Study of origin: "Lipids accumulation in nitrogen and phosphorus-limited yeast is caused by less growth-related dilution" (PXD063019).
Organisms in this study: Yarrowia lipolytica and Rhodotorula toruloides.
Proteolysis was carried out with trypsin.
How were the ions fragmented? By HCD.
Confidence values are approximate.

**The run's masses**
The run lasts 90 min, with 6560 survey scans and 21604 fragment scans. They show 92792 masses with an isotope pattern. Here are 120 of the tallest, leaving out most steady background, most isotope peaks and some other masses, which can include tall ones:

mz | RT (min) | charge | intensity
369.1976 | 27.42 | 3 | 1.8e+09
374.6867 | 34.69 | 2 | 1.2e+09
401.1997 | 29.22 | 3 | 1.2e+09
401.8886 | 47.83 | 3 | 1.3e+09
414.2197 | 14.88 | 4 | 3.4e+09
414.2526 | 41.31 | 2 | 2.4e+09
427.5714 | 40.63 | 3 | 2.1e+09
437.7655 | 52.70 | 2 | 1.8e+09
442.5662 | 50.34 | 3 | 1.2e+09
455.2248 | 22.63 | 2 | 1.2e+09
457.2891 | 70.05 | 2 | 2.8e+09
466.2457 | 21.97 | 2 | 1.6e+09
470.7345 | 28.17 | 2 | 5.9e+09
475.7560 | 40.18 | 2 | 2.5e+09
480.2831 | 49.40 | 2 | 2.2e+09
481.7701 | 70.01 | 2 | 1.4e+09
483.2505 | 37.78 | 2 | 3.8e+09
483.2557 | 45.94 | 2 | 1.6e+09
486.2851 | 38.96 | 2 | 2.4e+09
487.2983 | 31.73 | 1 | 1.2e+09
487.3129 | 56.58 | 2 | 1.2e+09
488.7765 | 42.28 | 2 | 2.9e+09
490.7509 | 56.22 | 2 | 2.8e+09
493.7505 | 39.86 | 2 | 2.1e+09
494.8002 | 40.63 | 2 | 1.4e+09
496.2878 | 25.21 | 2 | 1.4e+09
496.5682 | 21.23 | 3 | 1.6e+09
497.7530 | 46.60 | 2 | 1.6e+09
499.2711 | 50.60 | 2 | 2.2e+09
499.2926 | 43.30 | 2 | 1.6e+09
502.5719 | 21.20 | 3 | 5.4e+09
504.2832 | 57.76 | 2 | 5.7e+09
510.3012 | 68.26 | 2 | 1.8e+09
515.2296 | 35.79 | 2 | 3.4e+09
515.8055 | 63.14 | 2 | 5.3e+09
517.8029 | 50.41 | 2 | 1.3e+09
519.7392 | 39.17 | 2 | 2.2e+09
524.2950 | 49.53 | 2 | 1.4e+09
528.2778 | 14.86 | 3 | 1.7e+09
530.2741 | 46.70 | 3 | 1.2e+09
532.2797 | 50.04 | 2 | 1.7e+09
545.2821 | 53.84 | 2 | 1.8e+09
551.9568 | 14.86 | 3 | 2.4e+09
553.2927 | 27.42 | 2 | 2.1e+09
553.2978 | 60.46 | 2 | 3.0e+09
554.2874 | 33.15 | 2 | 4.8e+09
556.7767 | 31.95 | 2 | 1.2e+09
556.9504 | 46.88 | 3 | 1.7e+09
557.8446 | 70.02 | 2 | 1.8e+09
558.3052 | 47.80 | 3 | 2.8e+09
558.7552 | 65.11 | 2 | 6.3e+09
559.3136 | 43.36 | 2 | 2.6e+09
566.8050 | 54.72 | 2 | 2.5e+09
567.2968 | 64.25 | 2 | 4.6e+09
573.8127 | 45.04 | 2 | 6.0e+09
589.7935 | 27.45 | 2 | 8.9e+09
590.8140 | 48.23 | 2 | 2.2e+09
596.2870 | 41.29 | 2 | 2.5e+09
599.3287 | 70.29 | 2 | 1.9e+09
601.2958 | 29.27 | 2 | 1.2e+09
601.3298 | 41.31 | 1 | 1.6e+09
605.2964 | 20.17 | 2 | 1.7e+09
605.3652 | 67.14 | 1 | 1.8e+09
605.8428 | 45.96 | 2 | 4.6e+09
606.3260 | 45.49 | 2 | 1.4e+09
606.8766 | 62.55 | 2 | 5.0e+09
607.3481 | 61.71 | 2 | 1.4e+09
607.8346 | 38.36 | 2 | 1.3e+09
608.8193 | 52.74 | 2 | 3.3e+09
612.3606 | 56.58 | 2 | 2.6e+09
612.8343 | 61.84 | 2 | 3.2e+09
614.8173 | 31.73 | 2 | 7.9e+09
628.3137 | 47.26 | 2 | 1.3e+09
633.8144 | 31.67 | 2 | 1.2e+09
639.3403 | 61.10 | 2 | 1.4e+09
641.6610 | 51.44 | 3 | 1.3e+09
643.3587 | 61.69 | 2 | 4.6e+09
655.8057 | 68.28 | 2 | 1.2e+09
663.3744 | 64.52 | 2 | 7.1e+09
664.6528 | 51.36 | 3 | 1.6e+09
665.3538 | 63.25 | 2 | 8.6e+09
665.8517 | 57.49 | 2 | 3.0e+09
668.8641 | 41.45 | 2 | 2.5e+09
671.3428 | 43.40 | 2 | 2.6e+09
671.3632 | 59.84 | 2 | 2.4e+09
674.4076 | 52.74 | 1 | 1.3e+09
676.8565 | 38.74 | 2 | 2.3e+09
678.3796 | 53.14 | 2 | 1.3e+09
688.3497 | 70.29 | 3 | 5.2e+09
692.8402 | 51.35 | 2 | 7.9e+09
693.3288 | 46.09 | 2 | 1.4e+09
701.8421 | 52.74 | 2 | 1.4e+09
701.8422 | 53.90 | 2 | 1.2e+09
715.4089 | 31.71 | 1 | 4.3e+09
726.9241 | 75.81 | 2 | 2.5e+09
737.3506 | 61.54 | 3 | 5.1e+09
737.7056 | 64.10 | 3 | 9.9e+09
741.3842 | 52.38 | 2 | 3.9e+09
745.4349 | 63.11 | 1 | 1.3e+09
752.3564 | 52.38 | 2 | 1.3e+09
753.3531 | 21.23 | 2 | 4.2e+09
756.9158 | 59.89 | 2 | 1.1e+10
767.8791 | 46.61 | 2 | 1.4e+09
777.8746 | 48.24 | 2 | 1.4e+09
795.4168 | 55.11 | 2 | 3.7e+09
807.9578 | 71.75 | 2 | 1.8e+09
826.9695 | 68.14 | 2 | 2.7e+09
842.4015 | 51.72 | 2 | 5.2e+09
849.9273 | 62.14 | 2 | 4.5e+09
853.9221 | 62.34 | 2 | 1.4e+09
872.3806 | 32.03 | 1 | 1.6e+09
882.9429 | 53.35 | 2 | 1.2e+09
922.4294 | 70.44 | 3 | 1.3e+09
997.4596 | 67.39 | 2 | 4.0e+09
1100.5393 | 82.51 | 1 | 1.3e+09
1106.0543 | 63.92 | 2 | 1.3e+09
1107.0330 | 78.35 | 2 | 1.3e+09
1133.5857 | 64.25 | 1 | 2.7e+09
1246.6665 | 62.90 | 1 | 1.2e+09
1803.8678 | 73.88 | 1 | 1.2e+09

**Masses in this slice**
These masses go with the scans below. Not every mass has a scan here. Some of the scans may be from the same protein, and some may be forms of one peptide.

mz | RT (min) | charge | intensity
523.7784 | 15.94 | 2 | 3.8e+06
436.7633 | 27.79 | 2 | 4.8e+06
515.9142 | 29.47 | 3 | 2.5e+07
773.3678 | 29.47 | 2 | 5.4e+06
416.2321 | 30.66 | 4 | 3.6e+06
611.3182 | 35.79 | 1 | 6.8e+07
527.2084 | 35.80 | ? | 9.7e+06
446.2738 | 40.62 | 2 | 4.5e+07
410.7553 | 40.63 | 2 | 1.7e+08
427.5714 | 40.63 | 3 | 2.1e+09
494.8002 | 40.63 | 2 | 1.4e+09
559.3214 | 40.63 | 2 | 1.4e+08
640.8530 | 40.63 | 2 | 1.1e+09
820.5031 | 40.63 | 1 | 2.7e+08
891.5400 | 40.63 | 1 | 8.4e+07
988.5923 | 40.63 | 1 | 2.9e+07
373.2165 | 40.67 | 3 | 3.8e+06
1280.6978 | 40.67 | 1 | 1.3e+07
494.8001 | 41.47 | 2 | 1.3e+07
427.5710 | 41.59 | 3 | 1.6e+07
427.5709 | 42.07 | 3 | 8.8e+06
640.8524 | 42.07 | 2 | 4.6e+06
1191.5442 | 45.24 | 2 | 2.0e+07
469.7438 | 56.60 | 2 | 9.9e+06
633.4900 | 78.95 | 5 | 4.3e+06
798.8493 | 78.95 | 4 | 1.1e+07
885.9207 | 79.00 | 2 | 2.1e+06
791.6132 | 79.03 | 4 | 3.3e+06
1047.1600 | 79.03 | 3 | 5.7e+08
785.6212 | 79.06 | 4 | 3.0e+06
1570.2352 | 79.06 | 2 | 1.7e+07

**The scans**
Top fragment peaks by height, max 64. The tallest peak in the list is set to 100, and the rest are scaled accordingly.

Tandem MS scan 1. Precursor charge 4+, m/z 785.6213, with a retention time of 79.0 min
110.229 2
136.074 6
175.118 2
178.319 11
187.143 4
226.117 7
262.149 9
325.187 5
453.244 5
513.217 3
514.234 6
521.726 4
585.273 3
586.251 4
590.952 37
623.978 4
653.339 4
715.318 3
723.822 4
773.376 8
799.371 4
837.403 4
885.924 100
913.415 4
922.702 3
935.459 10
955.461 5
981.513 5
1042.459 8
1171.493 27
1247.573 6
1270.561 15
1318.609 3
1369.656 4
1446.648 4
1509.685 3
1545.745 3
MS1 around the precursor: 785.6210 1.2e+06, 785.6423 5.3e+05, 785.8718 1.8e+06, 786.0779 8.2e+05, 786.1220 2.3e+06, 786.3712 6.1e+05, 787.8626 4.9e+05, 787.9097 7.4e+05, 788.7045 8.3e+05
Suggested sequence: FPVYEYNEEVVPQVQAEYEQAIHDSR (near certain, 98%)
Ion assignments: y1 175.118, y2 262.149, y4 514.234, y8 955.461, y10 1247.573, y11 1318.609, y12 1446.648, y12 2+ 723.822, y13 1545.745, y13 2+ 773.376, y14 2+ 837.403, y15 2+ 885.924, y15 3+ 590.952, y16 2+ 935.459, y16 3+ 623.978, b6 799.371, b7 913.415, b8 1042.459, b9 1171.493, b10 1270.561, b11 1369.656, y12-NH3 2+ 715.318, internal PQ 226.117, internal VPQ 325.187, internal PQVQ 453.244, immonium Y 136.074

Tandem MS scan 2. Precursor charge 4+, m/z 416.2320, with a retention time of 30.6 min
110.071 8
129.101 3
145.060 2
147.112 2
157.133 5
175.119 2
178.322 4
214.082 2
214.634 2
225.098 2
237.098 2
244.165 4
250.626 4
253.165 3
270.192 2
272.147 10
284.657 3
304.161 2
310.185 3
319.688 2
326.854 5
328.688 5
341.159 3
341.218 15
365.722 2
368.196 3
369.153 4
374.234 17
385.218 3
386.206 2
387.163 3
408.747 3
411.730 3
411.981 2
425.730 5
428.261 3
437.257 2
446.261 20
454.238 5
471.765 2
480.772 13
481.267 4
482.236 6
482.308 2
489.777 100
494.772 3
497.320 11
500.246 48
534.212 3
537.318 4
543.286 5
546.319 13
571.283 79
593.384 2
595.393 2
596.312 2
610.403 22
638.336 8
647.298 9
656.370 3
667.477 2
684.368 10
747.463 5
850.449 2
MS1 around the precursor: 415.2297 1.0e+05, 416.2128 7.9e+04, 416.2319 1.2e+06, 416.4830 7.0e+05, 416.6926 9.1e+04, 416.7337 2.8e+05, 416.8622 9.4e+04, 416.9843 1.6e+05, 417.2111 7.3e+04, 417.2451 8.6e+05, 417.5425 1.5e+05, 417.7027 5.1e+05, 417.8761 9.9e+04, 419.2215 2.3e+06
Suggested sequence: LRDDALSGSHLRPPK (near certain, 99%)
Ion assignments: y1 147.112, y2 244.165, y3 341.218, y4 497.320, y5 610.403, y6 747.463, y6 2+ 374.234, y8 2+ 446.261, y9 2+ 489.777, y9 3+ 326.854, y10 2+ 546.319, b2 270.192, b3 385.218, b4 500.246, b4 2+ 250.626, b5 571.283, b6 684.368, b7 2+ 386.206, y1-H2O 129.101, y6-NH3 2+ 365.722, y7-H2O 2+ 408.747, y8-H2O 2+ 437.257, y9-H2O 2+ 480.772, y9-NH3 2+ 481.267, y10-H2O 2+ 537.318, b2-NH3 253.165, b3-NH3 368.196, b4-H2O 482.236, a5 543.286, a6 656.370, parent-H2O 4+ 411.730, internal SG 145.060, internal SH 225.098, internal SGSH 369.153, internal RDD 387.163, immonium H 110.071, parent-H2O 4+ iso1 411.981

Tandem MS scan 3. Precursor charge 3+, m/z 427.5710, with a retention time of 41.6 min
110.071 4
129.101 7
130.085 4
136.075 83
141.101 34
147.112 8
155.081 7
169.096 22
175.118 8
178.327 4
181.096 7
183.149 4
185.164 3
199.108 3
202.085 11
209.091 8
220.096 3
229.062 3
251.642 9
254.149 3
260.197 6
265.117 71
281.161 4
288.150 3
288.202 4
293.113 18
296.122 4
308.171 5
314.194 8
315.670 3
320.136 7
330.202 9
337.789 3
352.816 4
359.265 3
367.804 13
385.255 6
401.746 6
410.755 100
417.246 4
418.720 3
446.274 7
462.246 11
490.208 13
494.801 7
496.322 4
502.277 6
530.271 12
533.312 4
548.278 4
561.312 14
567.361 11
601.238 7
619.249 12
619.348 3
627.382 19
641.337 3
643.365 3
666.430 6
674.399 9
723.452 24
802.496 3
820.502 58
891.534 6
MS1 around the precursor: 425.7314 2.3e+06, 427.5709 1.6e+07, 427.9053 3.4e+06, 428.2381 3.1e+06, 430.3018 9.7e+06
Suggested sequence: YEPAPGVAHVLK (near certain, 99%)
Ion assignments: y1 147.112, y2 260.197, y3 359.265, y4 496.322, y5 567.361, y6 666.430, y7 723.452, y8 820.502, y8 2+ 410.755, y9 891.534, y9 2+ 446.274, y10 2+ 494.801, y10 3+ 330.202, b2 293.113, y1-H2O 129.101, y1-NH3 130.085, a2 265.117, internal PA-CO 141.101, internal PG 155.081, internal PA 169.096, internal PGV 254.149, internal VAH 308.171, internal PGVAH 462.246, internal PGVAHV 561.312, immonium H 110.071, immonium Y 136.075

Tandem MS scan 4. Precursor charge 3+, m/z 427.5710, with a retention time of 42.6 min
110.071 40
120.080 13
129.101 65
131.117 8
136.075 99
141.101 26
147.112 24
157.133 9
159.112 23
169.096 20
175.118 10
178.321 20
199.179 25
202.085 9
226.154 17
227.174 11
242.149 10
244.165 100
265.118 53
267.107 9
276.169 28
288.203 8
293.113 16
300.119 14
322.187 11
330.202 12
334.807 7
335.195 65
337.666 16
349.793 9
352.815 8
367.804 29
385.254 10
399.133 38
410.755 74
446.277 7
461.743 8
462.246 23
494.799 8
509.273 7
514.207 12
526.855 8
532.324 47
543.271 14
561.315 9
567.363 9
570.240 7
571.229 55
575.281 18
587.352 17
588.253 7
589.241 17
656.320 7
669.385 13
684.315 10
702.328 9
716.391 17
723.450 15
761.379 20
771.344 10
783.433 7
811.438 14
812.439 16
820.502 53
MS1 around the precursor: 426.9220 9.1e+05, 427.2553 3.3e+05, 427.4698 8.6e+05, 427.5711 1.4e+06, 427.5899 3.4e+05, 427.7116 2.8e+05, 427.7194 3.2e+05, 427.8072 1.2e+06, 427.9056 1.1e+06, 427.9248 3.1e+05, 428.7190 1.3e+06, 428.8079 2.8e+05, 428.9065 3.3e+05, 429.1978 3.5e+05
The same precursor as scan 3. Recurring here: scan 3's y1, y5, y7, y8, y8 2+, y9 2+, y10 2+ and y10 3+.
Suggested sequence: YEPAPGVAHVLK (near certain, 99%)
Ion assignments: y1 147.112, y5 567.363, y7 723.450, y8 820.502, y8 2+ 410.755, y9 2+ 446.277, y10 2+ 494.799, y10 3+ 330.202, b2 293.113, y1-H2O 129.101, a2 265.118, internal PGVAH 462.246, internal PGVAHV 561.315, immonium H 110.071, immonium Y 136.075

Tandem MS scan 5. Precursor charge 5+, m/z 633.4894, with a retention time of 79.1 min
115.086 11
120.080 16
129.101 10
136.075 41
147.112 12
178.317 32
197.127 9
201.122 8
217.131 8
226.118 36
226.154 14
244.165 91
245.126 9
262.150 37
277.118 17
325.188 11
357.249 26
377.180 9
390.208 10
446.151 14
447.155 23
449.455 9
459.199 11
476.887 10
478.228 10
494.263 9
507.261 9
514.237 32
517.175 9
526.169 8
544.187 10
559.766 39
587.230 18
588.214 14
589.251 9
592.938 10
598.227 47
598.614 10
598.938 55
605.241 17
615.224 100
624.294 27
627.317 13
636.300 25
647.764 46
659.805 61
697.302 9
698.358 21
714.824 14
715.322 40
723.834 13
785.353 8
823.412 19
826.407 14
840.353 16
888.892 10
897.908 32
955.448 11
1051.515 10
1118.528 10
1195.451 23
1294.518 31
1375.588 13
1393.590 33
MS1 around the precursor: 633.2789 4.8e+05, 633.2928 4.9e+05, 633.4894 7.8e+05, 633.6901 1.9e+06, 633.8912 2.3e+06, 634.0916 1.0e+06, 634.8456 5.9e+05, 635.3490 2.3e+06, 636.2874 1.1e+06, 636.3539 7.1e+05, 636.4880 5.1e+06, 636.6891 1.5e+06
Compared with scan 1, this peptide measures about 23.95 Da heavier. Recurring here: scan 1's y2, y4, y8 and y12 2+. Shifted by that mass: that scan's b9 to 1195.451, b10 to 1294.518, b11 to 1393.590.
Suggested sequence: FPVYEYNEEVVPQVQAEYEQAIHDSR + an aluminium ion in place of three protons (+23.958 Da) (site open) (very likely, 90%)
Ion assignments: y2 262.150, y3 377.180, y4 514.237, y5 627.317, y6 698.358, y7 826.407, y8 955.448, y8 2+ 478.228, y9 1118.528, y9 2+ 559.766, y10 2+ 624.294, y11 2+ 659.805, y12 2+ 723.834, b2 245.126, b4 507.261, b5 636.300, b9 1195.451, b10 1294.518, b11 1393.590, y12-H2O 2+ 714.824, y12-NH3 2+ 715.322, b11-H2O 1375.588, a2 217.131, internal PV 197.127, internal PQ 226.118, internal VPQ 325.188, immonium F 120.080, immonium Y 136.075

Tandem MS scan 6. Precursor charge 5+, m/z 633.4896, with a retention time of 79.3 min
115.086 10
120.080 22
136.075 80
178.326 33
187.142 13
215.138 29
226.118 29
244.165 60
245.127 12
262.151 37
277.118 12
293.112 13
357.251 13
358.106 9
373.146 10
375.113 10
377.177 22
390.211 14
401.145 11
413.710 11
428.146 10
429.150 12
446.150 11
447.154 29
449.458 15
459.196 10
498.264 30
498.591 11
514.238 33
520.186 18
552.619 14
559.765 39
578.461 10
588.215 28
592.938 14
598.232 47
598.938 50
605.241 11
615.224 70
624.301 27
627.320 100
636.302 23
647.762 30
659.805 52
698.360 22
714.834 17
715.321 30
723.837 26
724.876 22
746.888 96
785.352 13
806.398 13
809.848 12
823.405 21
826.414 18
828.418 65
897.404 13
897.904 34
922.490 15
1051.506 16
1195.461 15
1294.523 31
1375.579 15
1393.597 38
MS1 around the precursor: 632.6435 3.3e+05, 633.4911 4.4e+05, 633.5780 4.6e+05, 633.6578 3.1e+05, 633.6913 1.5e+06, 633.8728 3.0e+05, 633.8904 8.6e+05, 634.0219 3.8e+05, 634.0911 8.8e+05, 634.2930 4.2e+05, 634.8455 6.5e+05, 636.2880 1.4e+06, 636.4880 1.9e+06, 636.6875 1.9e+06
The same precursor as scan 5 and at about the same time. Recurring here: that scan's y3, y4, y5, y6, y7, y9 2+, y11 2+ and y12 2+.
Suggested sequence: FPVYEYNEEVVPQVQAEYEQAIHDSR and an aluminium ion in place of three protons (+23.958 Da), position not fixed by the fragments (very likely, 90%)
Ion assignments: y2 262.151, y3 377.177, y4 514.238, y5 627.320, y6 698.360, y7 826.414, y7 2+ 413.710, y9 2+ 559.765, y11 2+ 659.805, y12 2+ 723.837, b2 245.127, b5 636.302, b9 1195.461, b10 1294.523, b11 1393.597, y12-H2O 2+ 714.834, y12-NH3 2+ 715.321, b11-H2O 1375.579, immonium F 120.080, immonium Y 136.075

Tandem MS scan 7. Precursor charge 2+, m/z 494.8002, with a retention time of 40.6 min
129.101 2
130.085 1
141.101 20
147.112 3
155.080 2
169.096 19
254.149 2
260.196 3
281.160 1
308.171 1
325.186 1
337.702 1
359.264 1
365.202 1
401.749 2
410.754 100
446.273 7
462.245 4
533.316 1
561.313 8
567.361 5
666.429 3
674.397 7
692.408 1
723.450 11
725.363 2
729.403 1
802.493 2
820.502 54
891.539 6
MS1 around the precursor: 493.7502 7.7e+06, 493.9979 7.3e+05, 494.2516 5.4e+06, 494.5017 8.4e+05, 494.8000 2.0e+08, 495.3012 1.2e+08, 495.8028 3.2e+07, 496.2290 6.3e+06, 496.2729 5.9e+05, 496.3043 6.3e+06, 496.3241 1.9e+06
Relative to scan 3, the neutral mass is about 292.11 Da lighter. Recurring here: that scan's y3, y5, y6, y7, y8, y8 2+, y9 and y9 2+.
Suggested sequence: PAPGVAHVLK (near certain, 99%)
Ion assignments: y1 147.112, y2 260.196, y3 359.264, y5 567.361, y6 666.429, y7 723.450, y8 820.502, y8 2+ 410.754, y9 891.539, y9 2+ 446.273, b2 169.096, b8 729.403, b8 2+ 365.202, y1-H2O 129.101, y1-NH3 130.085, a2 141.101, internal PG 155.080, internal PGV 254.149, internal VAH 308.171, internal APGV 325.186, internal PGVAH 462.245, internal PGVAHV 561.313

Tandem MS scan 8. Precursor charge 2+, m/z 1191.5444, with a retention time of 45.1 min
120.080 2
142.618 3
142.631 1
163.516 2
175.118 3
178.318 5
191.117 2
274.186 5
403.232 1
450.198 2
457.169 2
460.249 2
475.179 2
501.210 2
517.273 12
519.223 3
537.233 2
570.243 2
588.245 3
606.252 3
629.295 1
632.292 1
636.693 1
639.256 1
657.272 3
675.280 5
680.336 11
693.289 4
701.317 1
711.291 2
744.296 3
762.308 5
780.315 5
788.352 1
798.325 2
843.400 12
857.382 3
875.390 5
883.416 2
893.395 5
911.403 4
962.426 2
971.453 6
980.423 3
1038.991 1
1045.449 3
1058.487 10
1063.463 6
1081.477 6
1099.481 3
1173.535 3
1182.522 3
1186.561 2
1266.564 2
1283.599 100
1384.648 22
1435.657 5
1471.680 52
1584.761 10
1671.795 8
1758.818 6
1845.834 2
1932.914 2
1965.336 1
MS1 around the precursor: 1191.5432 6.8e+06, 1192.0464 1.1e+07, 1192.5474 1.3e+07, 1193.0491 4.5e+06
Suggested sequence: FASGSSSSSISTPQSQYYGGEVR (near certain, 99%)
Ion assignments: y1 175.118, y2 274.186, y3 403.232, y4 460.249, y5 517.273, y6 680.336, y7 843.400, y8 971.453, y9 1058.487, y10 1186.561, y11 1283.599, y12 1384.648, y13 1471.680, y14 1584.761, y15 1671.795, y16 1758.818, y17 1845.834, y18 1932.914, y20 2+ 1038.991, b5 450.198, b6 537.233, b8 711.291, b9 798.325, b10 911.403, b12 1099.481, y11-NH3 1266.564, b6-H2O 519.223, b7-H2O 606.252, b8-H2O 693.289, b9-H2O 780.315, b10-H2O 893.395, b11-H2O 980.423, b12-H2O 1081.477, a2 191.117, a10 883.416, parent-H2O 2+ 1182.522, immonium F 120.080

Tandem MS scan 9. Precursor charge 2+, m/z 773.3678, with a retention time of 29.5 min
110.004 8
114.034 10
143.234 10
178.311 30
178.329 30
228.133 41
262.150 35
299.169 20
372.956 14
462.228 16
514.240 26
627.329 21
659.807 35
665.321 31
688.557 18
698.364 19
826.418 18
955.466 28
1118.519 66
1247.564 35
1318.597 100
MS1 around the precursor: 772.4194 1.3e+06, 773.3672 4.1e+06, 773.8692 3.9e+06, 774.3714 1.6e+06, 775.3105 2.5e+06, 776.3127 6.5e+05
Against scan 1, this peptide measures about 1593.74 Da lighter. Recurring here: scan 1's y2, y4, y8, y10 and y11.
Suggested sequence: VQAEYEQAIHDSR (near certain, 99%)
Ion assignments: y2 262.150, y4 514.240, y5 627.329, y6 698.364, y7 826.418, y8 955.466, y9 1118.519, y10 1247.564, y11 1318.597, y11 2+ 659.807, b2 228.133, b3 299.169

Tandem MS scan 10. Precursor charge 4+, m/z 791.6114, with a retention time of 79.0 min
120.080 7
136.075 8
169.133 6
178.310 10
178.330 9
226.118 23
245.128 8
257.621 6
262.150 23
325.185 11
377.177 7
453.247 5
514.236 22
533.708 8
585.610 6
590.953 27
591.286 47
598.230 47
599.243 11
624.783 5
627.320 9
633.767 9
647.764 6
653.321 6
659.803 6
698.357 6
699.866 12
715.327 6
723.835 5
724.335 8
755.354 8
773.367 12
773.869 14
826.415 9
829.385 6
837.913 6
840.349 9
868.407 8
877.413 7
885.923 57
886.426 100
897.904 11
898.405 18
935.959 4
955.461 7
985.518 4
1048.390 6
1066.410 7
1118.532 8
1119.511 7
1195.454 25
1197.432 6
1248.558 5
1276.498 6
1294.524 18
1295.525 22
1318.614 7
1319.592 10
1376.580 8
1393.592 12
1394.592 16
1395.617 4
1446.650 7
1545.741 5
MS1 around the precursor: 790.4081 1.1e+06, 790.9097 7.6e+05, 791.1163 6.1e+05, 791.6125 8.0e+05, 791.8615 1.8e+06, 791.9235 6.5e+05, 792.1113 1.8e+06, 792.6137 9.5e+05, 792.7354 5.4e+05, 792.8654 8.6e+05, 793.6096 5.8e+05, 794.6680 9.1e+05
Same neutral mass as scan 6, at another charge and at about the same time. A modification may sit on another residue here, which would move the fragments between the two sites. The peaks in common include that scan's y2, y3, y4, y5, y6, y7, y11 2+ and y12 2+.
Suggested sequence: FPVYEYNEEVVPQVQAEYEQAIHDSR and an aluminium ion in place of three protons (+23.958 Da), position not fixed by the fragments (very likely, 90%)
Ion assignments: y2 262.150, y3 377.177, y4 514.236, y4 2+ 257.621, y5 627.320, y6 698.357, y7 826.415, y8 955.461, y9 1118.532, y11 1318.614, y11 2+ 659.803, y12 1446.650, y12 2+ 723.835, y13 1545.741, y13 2+ 773.367, y15 2+ 885.923, y15 3+ 590.953, b2 245.128, b8 1066.410, b9 1195.454, b10 1294.524, b11 1393.592, y12-NH3 2+ 715.327, y15-NH3 2+ 877.413, b8-H2O 1048.390, b10-H2O 1276.498, b11-NH3 1376.580, internal PQ 226.118, internal VPQ 325.185, internal PQVQ 453.247, internal PQVQAE 653.321, immonium F 120.080, immonium Y 136.075, y15 3+ iso1 591.286, y12 2+ iso1 724.335, y13 2+ iso1 773.869, y15 2+ iso1 886.426, b10 iso1 1295.525, b11 iso1 1394.592

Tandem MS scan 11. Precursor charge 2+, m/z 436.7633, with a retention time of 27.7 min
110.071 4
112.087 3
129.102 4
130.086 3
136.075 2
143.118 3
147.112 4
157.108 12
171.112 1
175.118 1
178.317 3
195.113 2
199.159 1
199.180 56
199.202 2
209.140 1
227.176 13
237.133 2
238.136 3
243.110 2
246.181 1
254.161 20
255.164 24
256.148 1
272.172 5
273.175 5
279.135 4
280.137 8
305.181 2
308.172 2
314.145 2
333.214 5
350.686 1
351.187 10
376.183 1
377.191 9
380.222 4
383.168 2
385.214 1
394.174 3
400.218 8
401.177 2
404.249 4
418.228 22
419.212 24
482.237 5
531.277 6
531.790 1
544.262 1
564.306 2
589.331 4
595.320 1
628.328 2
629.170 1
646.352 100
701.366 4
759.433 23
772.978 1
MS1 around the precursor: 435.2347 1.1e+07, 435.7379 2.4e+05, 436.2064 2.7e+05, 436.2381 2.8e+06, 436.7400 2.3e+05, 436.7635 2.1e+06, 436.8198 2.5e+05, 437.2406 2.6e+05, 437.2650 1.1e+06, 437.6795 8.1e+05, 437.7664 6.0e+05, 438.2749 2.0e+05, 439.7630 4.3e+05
Suggested sequence: LLGGQASVK (near certain, 99%)
Ion assignments: y1 147.112, y2 246.181, y3 333.214, y4 404.249, y6 589.331, y7 646.352, y8 759.433, y8 2+ 380.222, b2 227.176, y1-H2O 129.102, y1-NH3 130.086, a2 199.180, internal LG-CO 143.118, internal LG 171.112, internal GGQ 243.110, internal GGQA 314.145

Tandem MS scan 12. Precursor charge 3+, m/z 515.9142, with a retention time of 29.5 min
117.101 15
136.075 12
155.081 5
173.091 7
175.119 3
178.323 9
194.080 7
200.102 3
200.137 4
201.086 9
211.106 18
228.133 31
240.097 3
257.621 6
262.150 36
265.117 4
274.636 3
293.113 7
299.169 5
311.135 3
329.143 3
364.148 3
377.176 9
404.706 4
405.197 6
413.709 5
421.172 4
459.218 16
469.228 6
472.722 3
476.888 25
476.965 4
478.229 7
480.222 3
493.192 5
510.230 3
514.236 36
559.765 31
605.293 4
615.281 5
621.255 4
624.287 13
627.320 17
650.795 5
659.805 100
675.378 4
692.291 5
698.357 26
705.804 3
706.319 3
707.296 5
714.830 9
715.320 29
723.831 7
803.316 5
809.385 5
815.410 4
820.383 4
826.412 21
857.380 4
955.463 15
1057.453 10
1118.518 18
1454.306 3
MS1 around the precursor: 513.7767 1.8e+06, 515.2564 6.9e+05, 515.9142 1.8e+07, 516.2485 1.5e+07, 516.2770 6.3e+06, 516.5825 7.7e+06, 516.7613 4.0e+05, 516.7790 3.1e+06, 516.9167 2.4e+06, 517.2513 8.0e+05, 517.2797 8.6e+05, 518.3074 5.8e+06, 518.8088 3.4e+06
Same neutral mass as scan 9, at another charge and at about the same time. The peaks in common include scan 9's y2, y4, y5, y6, y7, y8, y9 and y11 2+.
Suggested sequence: VQAEYEQAIHDSR (near certain, 99%)
Ion assignments: y1 175.119, y2 262.150, y3 377.176, y4 514.236, y4 2+ 257.621, y5 627.320, y6 698.357, y7 826.412, y7 2+ 413.709, y8 955.463, y8 2+ 478.229, y9 1118.518, y9 2+ 559.765, y10 2+ 624.287, y11 2+ 659.805, y12 2+ 723.831, b2 228.133, b3 299.169, y7-NH3 809.385, y7-H2O 2+ 404.706, y7-NH3 2+ 405.197, y8-H2O 2+ 469.228, y10-H2O 2+ 615.281, y11-H2O 2+ 650.795, y12-H2O 2+ 714.830, y12-NH3 2+ 715.320, b2-NH3 211.106, a2 200.137, parent-NH3 3+ 510.230, internal AE-CO 173.091, internal QA 200.102, internal AE 201.086, internal EY-CO 265.117, internal EY 293.113, internal QAE-H2O 311.135, internal QAE 329.143, internal AEY 364.148, internal YEQ 421.172, internal AEYE 493.192, immonium Y 136.075

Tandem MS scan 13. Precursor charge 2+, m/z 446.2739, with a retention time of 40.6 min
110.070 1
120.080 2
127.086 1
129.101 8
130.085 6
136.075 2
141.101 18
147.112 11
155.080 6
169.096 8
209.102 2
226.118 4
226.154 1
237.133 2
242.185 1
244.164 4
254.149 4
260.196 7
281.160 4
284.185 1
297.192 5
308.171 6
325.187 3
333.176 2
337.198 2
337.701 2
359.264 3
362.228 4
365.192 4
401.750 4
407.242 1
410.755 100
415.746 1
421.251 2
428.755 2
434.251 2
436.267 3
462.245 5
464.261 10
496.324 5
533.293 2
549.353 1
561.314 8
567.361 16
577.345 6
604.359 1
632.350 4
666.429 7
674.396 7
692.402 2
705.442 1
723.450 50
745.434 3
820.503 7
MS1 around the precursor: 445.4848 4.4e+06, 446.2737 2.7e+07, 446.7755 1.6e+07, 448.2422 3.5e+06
Against scan 7, the neutral mass is about 97.05 Da lighter. The two peak together, so the shorter may have broken off the longer in the ion source. The peaks in common include that scan's y1, y2, y3, y5, y6, y7, y8 and y8 2+. Moved by the same mass: scan 7's b8 to 632.350 (b7 here).
Suggested sequence: APGVAHVLK (near certain, 99%)
Ion assignments: y1 147.112, y2 260.196, y3 359.264, y4 496.324, y5 567.361, y5 2+ 284.185, y6 666.429, y7 723.450, y7 2+ 362.228, y8 820.503, y8 2+ 410.755, b2 169.096, b3 226.118, b4 325.187, b7 632.350, b8 745.434, y1-H2O 129.101, y1-NH3 130.085, y2-H2O 242.185, a2 141.101, a4 297.192, a7 604.359, internal PG-CO 127.086, internal PG 155.080, internal AH 209.102, internal HV 237.133, internal PGV 254.149, internal VAH 308.171, internal GVAH 365.192, internal VAHV 407.242, internal PGVAH 462.245, internal PGVAHV 561.314, immonium H 110.070

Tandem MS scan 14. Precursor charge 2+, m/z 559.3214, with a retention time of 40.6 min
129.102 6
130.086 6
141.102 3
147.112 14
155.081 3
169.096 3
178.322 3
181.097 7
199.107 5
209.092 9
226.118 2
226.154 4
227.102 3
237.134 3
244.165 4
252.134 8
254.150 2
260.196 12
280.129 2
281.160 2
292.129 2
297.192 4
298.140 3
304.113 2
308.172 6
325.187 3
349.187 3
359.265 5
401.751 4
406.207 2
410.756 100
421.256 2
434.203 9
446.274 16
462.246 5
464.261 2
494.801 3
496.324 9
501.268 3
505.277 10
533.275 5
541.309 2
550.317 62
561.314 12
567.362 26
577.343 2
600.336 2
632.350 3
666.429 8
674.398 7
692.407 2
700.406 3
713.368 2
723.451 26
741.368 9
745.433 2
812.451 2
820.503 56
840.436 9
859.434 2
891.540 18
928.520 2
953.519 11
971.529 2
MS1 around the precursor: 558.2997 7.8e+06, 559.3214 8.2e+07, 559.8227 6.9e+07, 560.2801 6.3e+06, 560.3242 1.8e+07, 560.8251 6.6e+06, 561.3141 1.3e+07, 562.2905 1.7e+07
Relative to scan 7, this peptide measures about 129.04 Da heavier. The two peak together, so the shorter may have broken off the longer in the ion source. Shared peaks include that scan's y3, y5, y6, y7, y8, y8 2+, y9 and y9 2+. Shifted by that mass: that scan's b2 to 298.140 (b3 here).
Suggested sequence: EPAPGVAHVLK (near certain, 99%)
Ion assignments: y1 147.112, y2 260.196, y3 359.265, y4 496.324, y5 567.362, y6 666.429, y7 723.451, y8 820.503, y8 2+ 410.756, y9 891.540, y9 2+ 446.274, y10 2+ 494.801, b2 227.102, b3 298.140, b10 971.529, y1-H2O 129.102, y1-NH3 130.086, b2-H2O 209.092, b3-H2O 280.129, b5-H2O 434.203, b6-H2O 533.275, b8-H2O 741.368, b9-H2O 840.436, b10-H2O 953.519, a2 199.107, parent-H2O 2+ 550.317, internal PA-CO 141.102, internal PG 155.081, internal PA 169.096, internal APG 226.118, internal HV 237.134, internal PGV 254.150, internal VAH 308.172, internal APGV 325.187, internal AHVL 421.256, internal PGVAH 462.246, internal PGVAHV 561.314

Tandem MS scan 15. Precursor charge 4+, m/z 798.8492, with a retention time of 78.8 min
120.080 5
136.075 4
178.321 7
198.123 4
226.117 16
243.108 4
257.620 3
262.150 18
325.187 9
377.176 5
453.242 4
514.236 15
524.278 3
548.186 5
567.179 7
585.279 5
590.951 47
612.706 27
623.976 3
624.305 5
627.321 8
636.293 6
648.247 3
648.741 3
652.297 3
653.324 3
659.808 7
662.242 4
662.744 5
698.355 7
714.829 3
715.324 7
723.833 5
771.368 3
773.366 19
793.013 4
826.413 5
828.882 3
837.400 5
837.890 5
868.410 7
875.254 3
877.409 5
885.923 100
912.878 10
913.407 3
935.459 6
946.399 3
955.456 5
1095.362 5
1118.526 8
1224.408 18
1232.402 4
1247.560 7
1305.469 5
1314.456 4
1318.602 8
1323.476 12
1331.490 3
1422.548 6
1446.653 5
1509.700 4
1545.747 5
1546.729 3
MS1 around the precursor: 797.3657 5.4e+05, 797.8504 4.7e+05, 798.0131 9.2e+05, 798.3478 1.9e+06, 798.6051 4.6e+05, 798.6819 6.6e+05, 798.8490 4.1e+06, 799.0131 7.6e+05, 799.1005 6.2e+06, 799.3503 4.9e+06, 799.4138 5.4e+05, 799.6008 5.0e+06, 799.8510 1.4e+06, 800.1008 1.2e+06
Against scan 1, this peptide measures about 52.91 Da heavier. Recurring here: scan 1's y12 2+, y13, y13 2+, y14 2+, y15 2+, y15 3+, y16 2+ and y16 3+. Shifted by that mass: that scan's b8 to 1095.362, b9 to 1224.408, b10 to 1323.476, b11 to 1422.548.
Suggested sequence: FPVYEYNEEVVPQVQAEYEQAIHDSR, carrying an iron(III) ion in place of three protons (+52.911 Da) at an undetermined site (very likely, 90%)
Ion assignments: y2 262.150, y3 377.176, y4 514.236, y4 2+ 257.620, y5 627.321, y6 698.355, y7 826.413, y8 955.456, y9 1118.526, y10 1247.560, y11 1318.602, y11 2+ 659.808, y12 1446.653, y12 2+ 723.833, y13 1545.747, y13 2+ 773.366, y14 2+ 837.400, y15 2+ 885.923, y15 3+ 590.951, y16 2+ 935.459, y16 3+ 623.976, b5 636.293, b7 913.407, b8 1095.362, b9 1224.408, b10 1323.476, b11 1422.548, y12-H2O 2+ 714.829, y12-NH3 2+ 715.324, y14-NH3 2+ 828.882, y15-NH3 2+ 877.409, b10-H2O 1305.469, internal PQ-CO 198.123, internal PQ 226.117, internal VPQ 325.187, internal PQVQ 453.242, internal PVYEY 652.297, internal PQVQAE 653.324, immonium F 120.080, immonium Y 136.075, y16 3+ iso1 624.305

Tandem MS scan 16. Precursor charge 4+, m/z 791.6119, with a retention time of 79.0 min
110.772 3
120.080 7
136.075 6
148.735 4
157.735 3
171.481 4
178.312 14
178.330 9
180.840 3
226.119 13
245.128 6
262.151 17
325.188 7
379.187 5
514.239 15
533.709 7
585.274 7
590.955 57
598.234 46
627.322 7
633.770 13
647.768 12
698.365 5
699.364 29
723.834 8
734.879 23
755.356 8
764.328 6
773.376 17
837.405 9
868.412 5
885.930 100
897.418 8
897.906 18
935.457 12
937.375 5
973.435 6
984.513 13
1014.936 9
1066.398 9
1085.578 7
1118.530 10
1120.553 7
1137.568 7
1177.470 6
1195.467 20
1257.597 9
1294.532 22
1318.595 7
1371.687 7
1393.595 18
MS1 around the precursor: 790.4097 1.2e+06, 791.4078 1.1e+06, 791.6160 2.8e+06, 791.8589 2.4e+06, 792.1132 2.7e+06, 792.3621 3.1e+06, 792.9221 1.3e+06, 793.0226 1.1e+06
The same precursor as scan 10 and at about the same time. The peaks in common include scan 10's y5, y6, y9, y11, y12 2+, y13 2+, y15 2+ and y15 3+.
Suggested sequence: FPVYEYNEEVVPQVQAEYEQAIHDSR and an aluminium ion in place of three protons (+23.958 Da), position not fixed by the fragments (very likely, 90%)
Ion assignments: y2 262.151, y4 514.239, y5 627.322, y6 698.365, y9 1118.530, y11 1318.595, y12 2+ 723.834, y13 2+ 773.376, y14 2+ 837.405, y15 2+ 885.930, y15 3+ 590.955, y16 2+ 935.457, b2 245.128, b7 937.375, b8 1066.398, b9 1195.467, b10 1294.532, b11 1393.595, internal PQ 226.119, internal VPQ 325.188, immonium F 120.080, immonium Y 136.075

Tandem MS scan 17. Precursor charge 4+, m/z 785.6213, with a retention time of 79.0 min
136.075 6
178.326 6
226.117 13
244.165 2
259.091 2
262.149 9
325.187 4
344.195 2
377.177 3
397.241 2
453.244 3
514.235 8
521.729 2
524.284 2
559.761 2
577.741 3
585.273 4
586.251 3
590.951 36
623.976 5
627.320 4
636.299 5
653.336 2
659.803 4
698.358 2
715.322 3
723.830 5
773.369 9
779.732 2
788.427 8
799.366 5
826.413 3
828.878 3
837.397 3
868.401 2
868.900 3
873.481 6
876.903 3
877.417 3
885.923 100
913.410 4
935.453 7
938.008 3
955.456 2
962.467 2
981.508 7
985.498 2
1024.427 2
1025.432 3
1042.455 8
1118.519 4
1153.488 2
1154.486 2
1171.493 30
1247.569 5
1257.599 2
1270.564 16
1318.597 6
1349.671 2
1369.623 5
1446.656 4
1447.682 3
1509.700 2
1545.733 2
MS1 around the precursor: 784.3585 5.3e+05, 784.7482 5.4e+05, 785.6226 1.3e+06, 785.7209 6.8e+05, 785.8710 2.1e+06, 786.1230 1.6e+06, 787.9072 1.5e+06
The same precursor as scan 1 and at about the same time. Recurring here: that scan's y12 2+, y13, y13 2+, y14 2+, y15 2+, y15 3+, y16 2+ and y16 3+.
Suggested sequence: FPVYEYNEEVVPQVQAEYEQAIHDSR (near certain, 98%)
Ion assignments: y2 262.149, y3 377.177, y4 514.235, y5 627.320, y6 698.358, y7 826.413, y8 955.456, y9 1118.519, y9 2+ 559.761, y10 1247.569, y11 1318.597, y11 2+ 659.803, y12 1446.656, y12 2+ 723.830, y13 1545.733, y13 2+ 773.369, y14 2+ 837.397, y15 2+ 885.923, y15 3+ 590.951, y16 2+ 935.453, y16 3+ 623.976, b3 344.195, b5 636.299, b6 799.366, b7 913.410, b8 1042.455, b9 1171.493, b10 1270.564, b11 1369.623, y12-NH3 2+ 715.322, y14-NH3 2+ 828.878, y15-H2O 2+ 876.903, y15-NH3 2+ 877.417, b8-H2O 1024.427, b8-NH3 1025.432, b9-H2O 1153.488, internal PQ 226.117, internal EE 259.091, internal VPQ 325.187, internal PQVQ 453.244, internal PQVQA 524.284, immonium Y 136.075, b9-H2O iso1 1154.486

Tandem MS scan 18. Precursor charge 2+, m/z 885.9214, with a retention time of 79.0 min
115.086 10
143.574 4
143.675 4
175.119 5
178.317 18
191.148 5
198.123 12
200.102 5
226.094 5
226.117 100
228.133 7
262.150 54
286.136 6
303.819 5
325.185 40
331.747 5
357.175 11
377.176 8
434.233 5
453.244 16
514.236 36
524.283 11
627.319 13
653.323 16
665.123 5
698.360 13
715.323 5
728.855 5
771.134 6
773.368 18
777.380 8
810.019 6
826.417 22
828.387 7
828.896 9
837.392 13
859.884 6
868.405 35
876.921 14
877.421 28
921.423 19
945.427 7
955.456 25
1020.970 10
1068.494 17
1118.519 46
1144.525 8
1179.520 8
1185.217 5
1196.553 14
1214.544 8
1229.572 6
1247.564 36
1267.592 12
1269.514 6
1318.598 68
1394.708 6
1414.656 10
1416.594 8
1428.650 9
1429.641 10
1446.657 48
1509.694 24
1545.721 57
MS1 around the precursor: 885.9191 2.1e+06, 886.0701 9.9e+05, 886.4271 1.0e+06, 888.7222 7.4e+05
Against scan 9, the neutral mass is about 225.11 Da heavier. Shared peaks include that scan's y4, y5, y6, y7, y8, y9, y10 and y11. Shifted by that mass: scan 9's b2 to 453.244 (b4 here), b3 to 524.283 (b5 here).
Suggested sequence: PQVQAEYEQAIHDSR (near certain, 99%)
Ion assignments: y1 175.119, y2 262.150, y3 377.176, y4 514.236, y5 627.319, y6 698.360, y7 826.417, y8 955.456, y9 1118.519, y10 1247.564, y11 1318.598, y12 1446.657, y13 1545.721, y13 2+ 773.368, y14 2+ 837.392, b2 226.117, b3 325.185, b4 453.244, b5 524.283, b6 653.323, b8 945.427, b10 1144.525, b13 1509.694, y12-H2O 1428.650, y12-NH3 1429.641, y12-NH3 2+ 715.323, y14-H2O 2+ 828.387, a2 198.123, parent-H2O 2+ 876.921, internal QA 200.102, internal QV 228.133, y14-H2O 2+ iso1 828.896, parent-H2O 2+ iso1 877.421

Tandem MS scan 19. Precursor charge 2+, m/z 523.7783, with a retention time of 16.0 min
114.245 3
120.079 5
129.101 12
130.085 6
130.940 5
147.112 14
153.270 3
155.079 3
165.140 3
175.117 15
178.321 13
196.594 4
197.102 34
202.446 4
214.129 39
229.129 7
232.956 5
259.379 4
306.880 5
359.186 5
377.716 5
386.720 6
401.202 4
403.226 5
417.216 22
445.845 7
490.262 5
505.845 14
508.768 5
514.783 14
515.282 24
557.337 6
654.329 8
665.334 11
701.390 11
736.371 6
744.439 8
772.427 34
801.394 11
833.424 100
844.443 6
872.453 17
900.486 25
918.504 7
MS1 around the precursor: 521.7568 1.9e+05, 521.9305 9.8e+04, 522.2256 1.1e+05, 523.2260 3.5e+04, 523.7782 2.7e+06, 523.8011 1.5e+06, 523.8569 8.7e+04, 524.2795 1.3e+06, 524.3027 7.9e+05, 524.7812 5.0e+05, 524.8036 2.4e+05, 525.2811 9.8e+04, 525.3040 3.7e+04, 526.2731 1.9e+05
Suggested sequence: GRPASGAGFAR (very likely, 90%)
Ion assignments: y1 175.117, y7 665.334, y8 736.371, y9 833.424, y9 2+ 417.216, b2 214.129, b8 654.329, b9 801.394, b9 2+ 401.202, y2-NH3 229.129, b2-NH3 197.102, immonium F 120.079

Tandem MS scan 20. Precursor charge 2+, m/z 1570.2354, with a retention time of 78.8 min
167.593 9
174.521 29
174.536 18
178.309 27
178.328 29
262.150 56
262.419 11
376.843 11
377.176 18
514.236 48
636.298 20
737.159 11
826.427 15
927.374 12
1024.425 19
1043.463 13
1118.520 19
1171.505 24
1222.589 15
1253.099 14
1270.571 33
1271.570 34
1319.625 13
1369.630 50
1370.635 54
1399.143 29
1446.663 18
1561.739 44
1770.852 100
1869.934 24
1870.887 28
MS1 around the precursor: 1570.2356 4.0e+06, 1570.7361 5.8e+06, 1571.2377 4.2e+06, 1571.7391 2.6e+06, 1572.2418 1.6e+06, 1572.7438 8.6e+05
The same neutral mass as scan 1, in a different charge state and at about the same time. The peaks in common include scan 1's b9, b10, b11, y2, y4 and y12.
Suggested sequence: FPVYEYNEEVVPQVQAEYEQAIHDSR (very likely, 90%)
Ion assignments: y2 262.150, y3 377.176, y4 514.236, y7 826.427, y9 1118.520, y12 1446.663, y15 1770.852, y16 1869.934, b5 636.298, b9 1171.505, b10 1270.571, b11 1369.630, b8-H2O 1024.425, parent-NH3 2+ 1561.739, b10 iso1 1271.570, b11 iso1 1370.635

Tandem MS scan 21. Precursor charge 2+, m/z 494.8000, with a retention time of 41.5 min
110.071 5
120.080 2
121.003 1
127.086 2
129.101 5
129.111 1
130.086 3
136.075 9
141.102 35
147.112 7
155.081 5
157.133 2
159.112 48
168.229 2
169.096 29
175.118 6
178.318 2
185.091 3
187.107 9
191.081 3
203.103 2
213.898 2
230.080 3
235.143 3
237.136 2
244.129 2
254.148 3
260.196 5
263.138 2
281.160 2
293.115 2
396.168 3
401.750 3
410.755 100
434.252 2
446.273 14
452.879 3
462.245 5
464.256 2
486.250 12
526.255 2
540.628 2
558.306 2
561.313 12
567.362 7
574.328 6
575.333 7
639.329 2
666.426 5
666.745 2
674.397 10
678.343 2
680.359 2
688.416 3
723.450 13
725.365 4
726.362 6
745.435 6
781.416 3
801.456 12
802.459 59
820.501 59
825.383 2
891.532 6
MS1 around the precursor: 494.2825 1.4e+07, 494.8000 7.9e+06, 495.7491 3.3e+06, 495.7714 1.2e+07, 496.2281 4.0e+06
The same precursor as scan 7. Recurring here: scan 7's y2, y5, y6, y7, y8, y8 2+, y9 and y9 2+.
Suggested sequence: PAPGVAHVLK (near certain, 99%)
Ion assignments: y1 147.112, y2 260.196, y5 567.362, y6 666.426, y7 723.450, y8 820.501, y8 2+ 410.755, y9 891.532, y9 2+ 446.273, b2 169.096, y1-H2O 129.101, y1-NH3 130.086, a2 141.102, internal PG-CO 127.086, internal PG 155.081, internal HV 237.136, internal PGV 254.148, internal PGVAH 462.245, internal PGVAHV 561.313, immonium H 110.071

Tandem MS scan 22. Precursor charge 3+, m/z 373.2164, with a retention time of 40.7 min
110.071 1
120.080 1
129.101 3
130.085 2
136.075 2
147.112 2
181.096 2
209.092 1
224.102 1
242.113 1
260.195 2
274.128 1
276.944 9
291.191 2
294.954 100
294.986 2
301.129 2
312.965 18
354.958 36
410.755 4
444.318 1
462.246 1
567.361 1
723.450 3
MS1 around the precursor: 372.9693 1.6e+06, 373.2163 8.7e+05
Same neutral mass as scan 14, in a different charge state and at about the same time. Shared peaks include scan 14's y1, y2, y5, y7 and y8 2+.
Suggested sequence: EPAPGVAHVLK (very likely, 90%)
Ion assignments: y1 147.112, y2 260.195, y5 567.361, y7 723.450, y8 2+ 410.755, y1-H2O 129.101, y1-NH3 130.085, b2-H2O 209.092, immonium H 110.071

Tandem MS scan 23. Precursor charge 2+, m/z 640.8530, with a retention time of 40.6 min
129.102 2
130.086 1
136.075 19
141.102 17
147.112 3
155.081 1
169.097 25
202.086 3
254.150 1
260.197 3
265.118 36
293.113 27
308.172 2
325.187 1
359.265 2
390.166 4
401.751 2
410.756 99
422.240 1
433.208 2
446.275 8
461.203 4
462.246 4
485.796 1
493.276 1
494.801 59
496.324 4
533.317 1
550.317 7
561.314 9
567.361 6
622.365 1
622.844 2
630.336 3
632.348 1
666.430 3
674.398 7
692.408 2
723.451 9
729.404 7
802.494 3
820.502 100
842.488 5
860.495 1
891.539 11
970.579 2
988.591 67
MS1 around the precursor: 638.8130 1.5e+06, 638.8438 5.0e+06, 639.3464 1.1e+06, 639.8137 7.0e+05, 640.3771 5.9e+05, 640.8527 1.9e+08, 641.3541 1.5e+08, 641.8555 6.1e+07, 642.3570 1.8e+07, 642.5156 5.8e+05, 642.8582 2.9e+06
Same neutral mass as scan 3, at another charge. The peaks in common include scan 3's y5, y6, y7, y8, y8 2+, y9, y9 2+ and y10 2+.
Suggested sequence: YEPAPGVAHVLK (near certain, 99%)
Ion assignments: y1 147.112, y2 260.197, y3 359.265, y4 496.324, y5 567.361, y6 666.430, y7 723.451, y8 820.502, y8 2+ 410.756, y9 891.539, y9 2+ 446.275, y10 988.591, y10 2+ 494.801, b2 293.113, b3 390.166, b4 461.203, y1-H2O 129.102, y1-NH3 130.086, y11-H2O 2+ 550.317, a2 265.118, a4 433.208, internal PA-CO 141.102, internal PG 155.081, internal PA 169.097, internal PGV 254.150, internal VAH 308.172, internal APGV 325.187, internal PAPGV 422.240, internal PGVAH 462.246, internal PAPGVA 493.276, internal PGVAHV 561.314, immonium Y 136.075

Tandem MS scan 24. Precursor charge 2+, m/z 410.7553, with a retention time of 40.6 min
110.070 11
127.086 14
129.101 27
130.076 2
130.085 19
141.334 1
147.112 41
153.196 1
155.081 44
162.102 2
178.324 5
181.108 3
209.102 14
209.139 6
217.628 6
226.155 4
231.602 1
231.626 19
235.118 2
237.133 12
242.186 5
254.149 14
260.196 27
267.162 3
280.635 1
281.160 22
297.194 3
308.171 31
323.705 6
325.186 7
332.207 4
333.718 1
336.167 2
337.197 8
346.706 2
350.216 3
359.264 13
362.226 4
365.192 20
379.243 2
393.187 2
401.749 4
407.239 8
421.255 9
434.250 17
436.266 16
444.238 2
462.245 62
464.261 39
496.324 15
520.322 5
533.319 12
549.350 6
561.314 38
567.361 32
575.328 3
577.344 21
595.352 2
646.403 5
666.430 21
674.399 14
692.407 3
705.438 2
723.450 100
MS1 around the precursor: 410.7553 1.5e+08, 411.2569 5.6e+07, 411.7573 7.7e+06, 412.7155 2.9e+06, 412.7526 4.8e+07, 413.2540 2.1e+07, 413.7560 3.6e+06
Compared with scan 13, the neutral mass is about 71.04 Da lighter. The two peak together, so the shorter may have broken off the longer in the ion source. The peaks in common include that scan's y1, y2, y3, y4, y5, y6, y7 and y7 2+. Moved by the same mass: scan 13's b3 to 155.081 (b2 here), b4 to 254.149 (b3 here), b7 to 561.314 (b6 here), b8 to 674.399 (b7 here).
Suggested sequence: PGVAHVLK (near certain, 99%)
Ion assignments: y1 147.112, y2 260.196, y3 359.264, y4 496.324, y5 567.361, y6 666.430, y6 2+ 333.718, y7 723.450, y7 2+ 362.226, b2 155.081, b3 254.149, b4 325.186, b5 462.245, b5 2+ 231.626, b6 561.314, b6 2+ 281.160, b7 674.399, y1-H2O 129.101, y1-NH3 130.085, y2-H2O 242.186, b5-H2O 444.238, a2 127.086, a3 226.155, a4 297.194, a5 434.250, a6 533.319, a7 646.403, parent-H2O 2+ 401.749, internal AH-CO 181.108, internal AH 209.102, internal HV-CO 209.139, internal HV 237.133, internal VAH 308.171, internal HVL 350.216, internal GVAH 365.192, internal VAHV 407.239, internal AHVL 421.255, immonium H 110.070

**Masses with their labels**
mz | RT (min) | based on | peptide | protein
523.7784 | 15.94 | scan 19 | GRPASGAGFAR | Cytochrome b-c1 complex subunit 2, mitochondrial (A0A0K3CP13)
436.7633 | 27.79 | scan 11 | LLGGQASVK | Cytochrome b-c1 complex subunit 2, mitochondrial (A0A0K3CP13)
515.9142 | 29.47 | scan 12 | VQAEYEQAIHDSR | Cytochrome b-c1 complex subunit 2, mitochondrial (A0A0K3CP13)
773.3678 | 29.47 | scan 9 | VQAEYEQAIHDSR | Cytochrome b-c1 complex subunit 2, mitochondrial (A0A0K3CP13)
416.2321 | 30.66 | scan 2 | LRDDALSGSHLRPPK | Cytochrome b-c1 complex subunit 2, mitochondrial (A0A0K3CP13)
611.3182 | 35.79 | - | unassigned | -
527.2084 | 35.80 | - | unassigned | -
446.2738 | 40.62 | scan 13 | APGVAHVLK | Cytochrome b-c1 complex subunit 2, mitochondrial (A0A0K3CP13)
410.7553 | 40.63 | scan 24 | PGVAHVLK | Cytochrome b-c1 complex subunit 2, mitochondrial (A0A0K3CP13)
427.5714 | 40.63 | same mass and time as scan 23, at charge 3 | YEPAPGVAHVLK | Cytochrome b-c1 complex subunit 2, mitochondrial (A0A0K3CP13)
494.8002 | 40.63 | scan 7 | PAPGVAHVLK | Cytochrome b-c1 complex subunit 2, mitochondrial (A0A0K3CP13)
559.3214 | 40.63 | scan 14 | EPAPGVAHVLK | Cytochrome b-c1 complex subunit 2, mitochondrial (A0A0K3CP13)
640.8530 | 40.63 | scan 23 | YEPAPGVAHVLK | Cytochrome b-c1 complex subunit 2, mitochondrial (A0A0K3CP13)
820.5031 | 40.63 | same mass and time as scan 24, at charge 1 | PGVAHVLK | Cytochrome b-c1 complex subunit 2, mitochondrial (A0A0K3CP13)
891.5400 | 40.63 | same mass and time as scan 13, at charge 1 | APGVAHVLK | Cytochrome b-c1 complex subunit 2, mitochondrial (A0A0K3CP13)
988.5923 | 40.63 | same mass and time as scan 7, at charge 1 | PAPGVAHVLK | Cytochrome b-c1 complex subunit 2, mitochondrial (A0A0K3CP13)
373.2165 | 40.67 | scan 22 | EPAPGVAHVLK | Cytochrome b-c1 complex subunit 2, mitochondrial (A0A0K3CP13)
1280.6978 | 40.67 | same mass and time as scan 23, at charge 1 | YEPAPGVAHVLK | Cytochrome b-c1 complex subunit 2, mitochondrial (A0A0K3CP13)
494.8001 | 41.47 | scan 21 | PAPGVAHVLK | Cytochrome b-c1 complex subunit 2, mitochondrial (A0A0K3CP13)
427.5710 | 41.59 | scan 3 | YEPAPGVAHVLK | Cytochrome b-c1 complex subunit 2, mitochondrial (A0A0K3CP13)
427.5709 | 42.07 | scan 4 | YEPAPGVAHVLK | Cytochrome b-c1 complex subunit 2, mitochondrial (A0A0K3CP13)
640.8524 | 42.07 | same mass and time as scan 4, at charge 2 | YEPAPGVAHVLK | Cytochrome b-c1 complex subunit 2, mitochondrial (A0A0K3CP13)
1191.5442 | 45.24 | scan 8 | FASGSSSSSISTPQSQYYGGEVR | Cytochrome b-c1 complex subunit 2, mitochondrial (A0A0K3CP13)
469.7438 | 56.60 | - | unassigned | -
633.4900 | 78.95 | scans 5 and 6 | FPVYEYNEEVVPQVQAEYEQAIHDSR + an aluminium ion in place of three protons (+23.958 Da) (site open) | Cytochrome b-c1 complex subunit 2, mitochondrial (A0A0K3CP13)
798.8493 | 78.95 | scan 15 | FPVYEYNEEVVPQVQAEYEQAIHDSR, carrying an iron(III) ion in place of three protons (+52.911 Da) at an undetermined site | Cytochrome b-c1 complex subunit 2, mitochondrial (A0A0K3CP13)
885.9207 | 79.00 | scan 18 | PQVQAEYEQAIHDSR | Cytochrome b-c1 complex subunit 2, mitochondrial (A0A0K3CP13)
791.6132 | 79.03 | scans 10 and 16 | FPVYEYNEEVVPQVQAEYEQAIHDSR, carrying an aluminium ion in place of three protons (+23.958 Da) at an undetermined site | Cytochrome b-c1 complex subunit 2, mitochondrial (A0A0K3CP13)
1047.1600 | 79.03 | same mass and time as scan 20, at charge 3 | FPVYEYNEEVVPQVQAEYEQAIHDSR | Cytochrome b-c1 complex subunit 2, mitochondrial (A0A0K3CP13)
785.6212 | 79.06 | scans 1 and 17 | FPVYEYNEEVVPQVQAEYEQAIHDSR | Cytochrome b-c1 complex subunit 2, mitochondrial (A0A0K3CP13)
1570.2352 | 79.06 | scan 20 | FPVYEYNEEVVPQVQAEYEQAIHDSR | Cytochrome b-c1 complex subunit 2, mitochondrial (A0A0K3CP13)

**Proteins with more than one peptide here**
- Scans 1, 2, 3, 4, 5, 6, 7, 8, 9, 10, 11, 12, 13, 14, 15, 16, 17, 18, 19, 20, 21, 22, 23 and 24: 12 peptides of Cytochrome b-c1 complex subunit 2, mitochondrial (FGENESH: predicted gene_17.68, A0A0K3CP13). These scans cover residues 61-72, 134-159, 225-247, 279-287, 1097-1111 and 1158-1168 of its 1176 residues.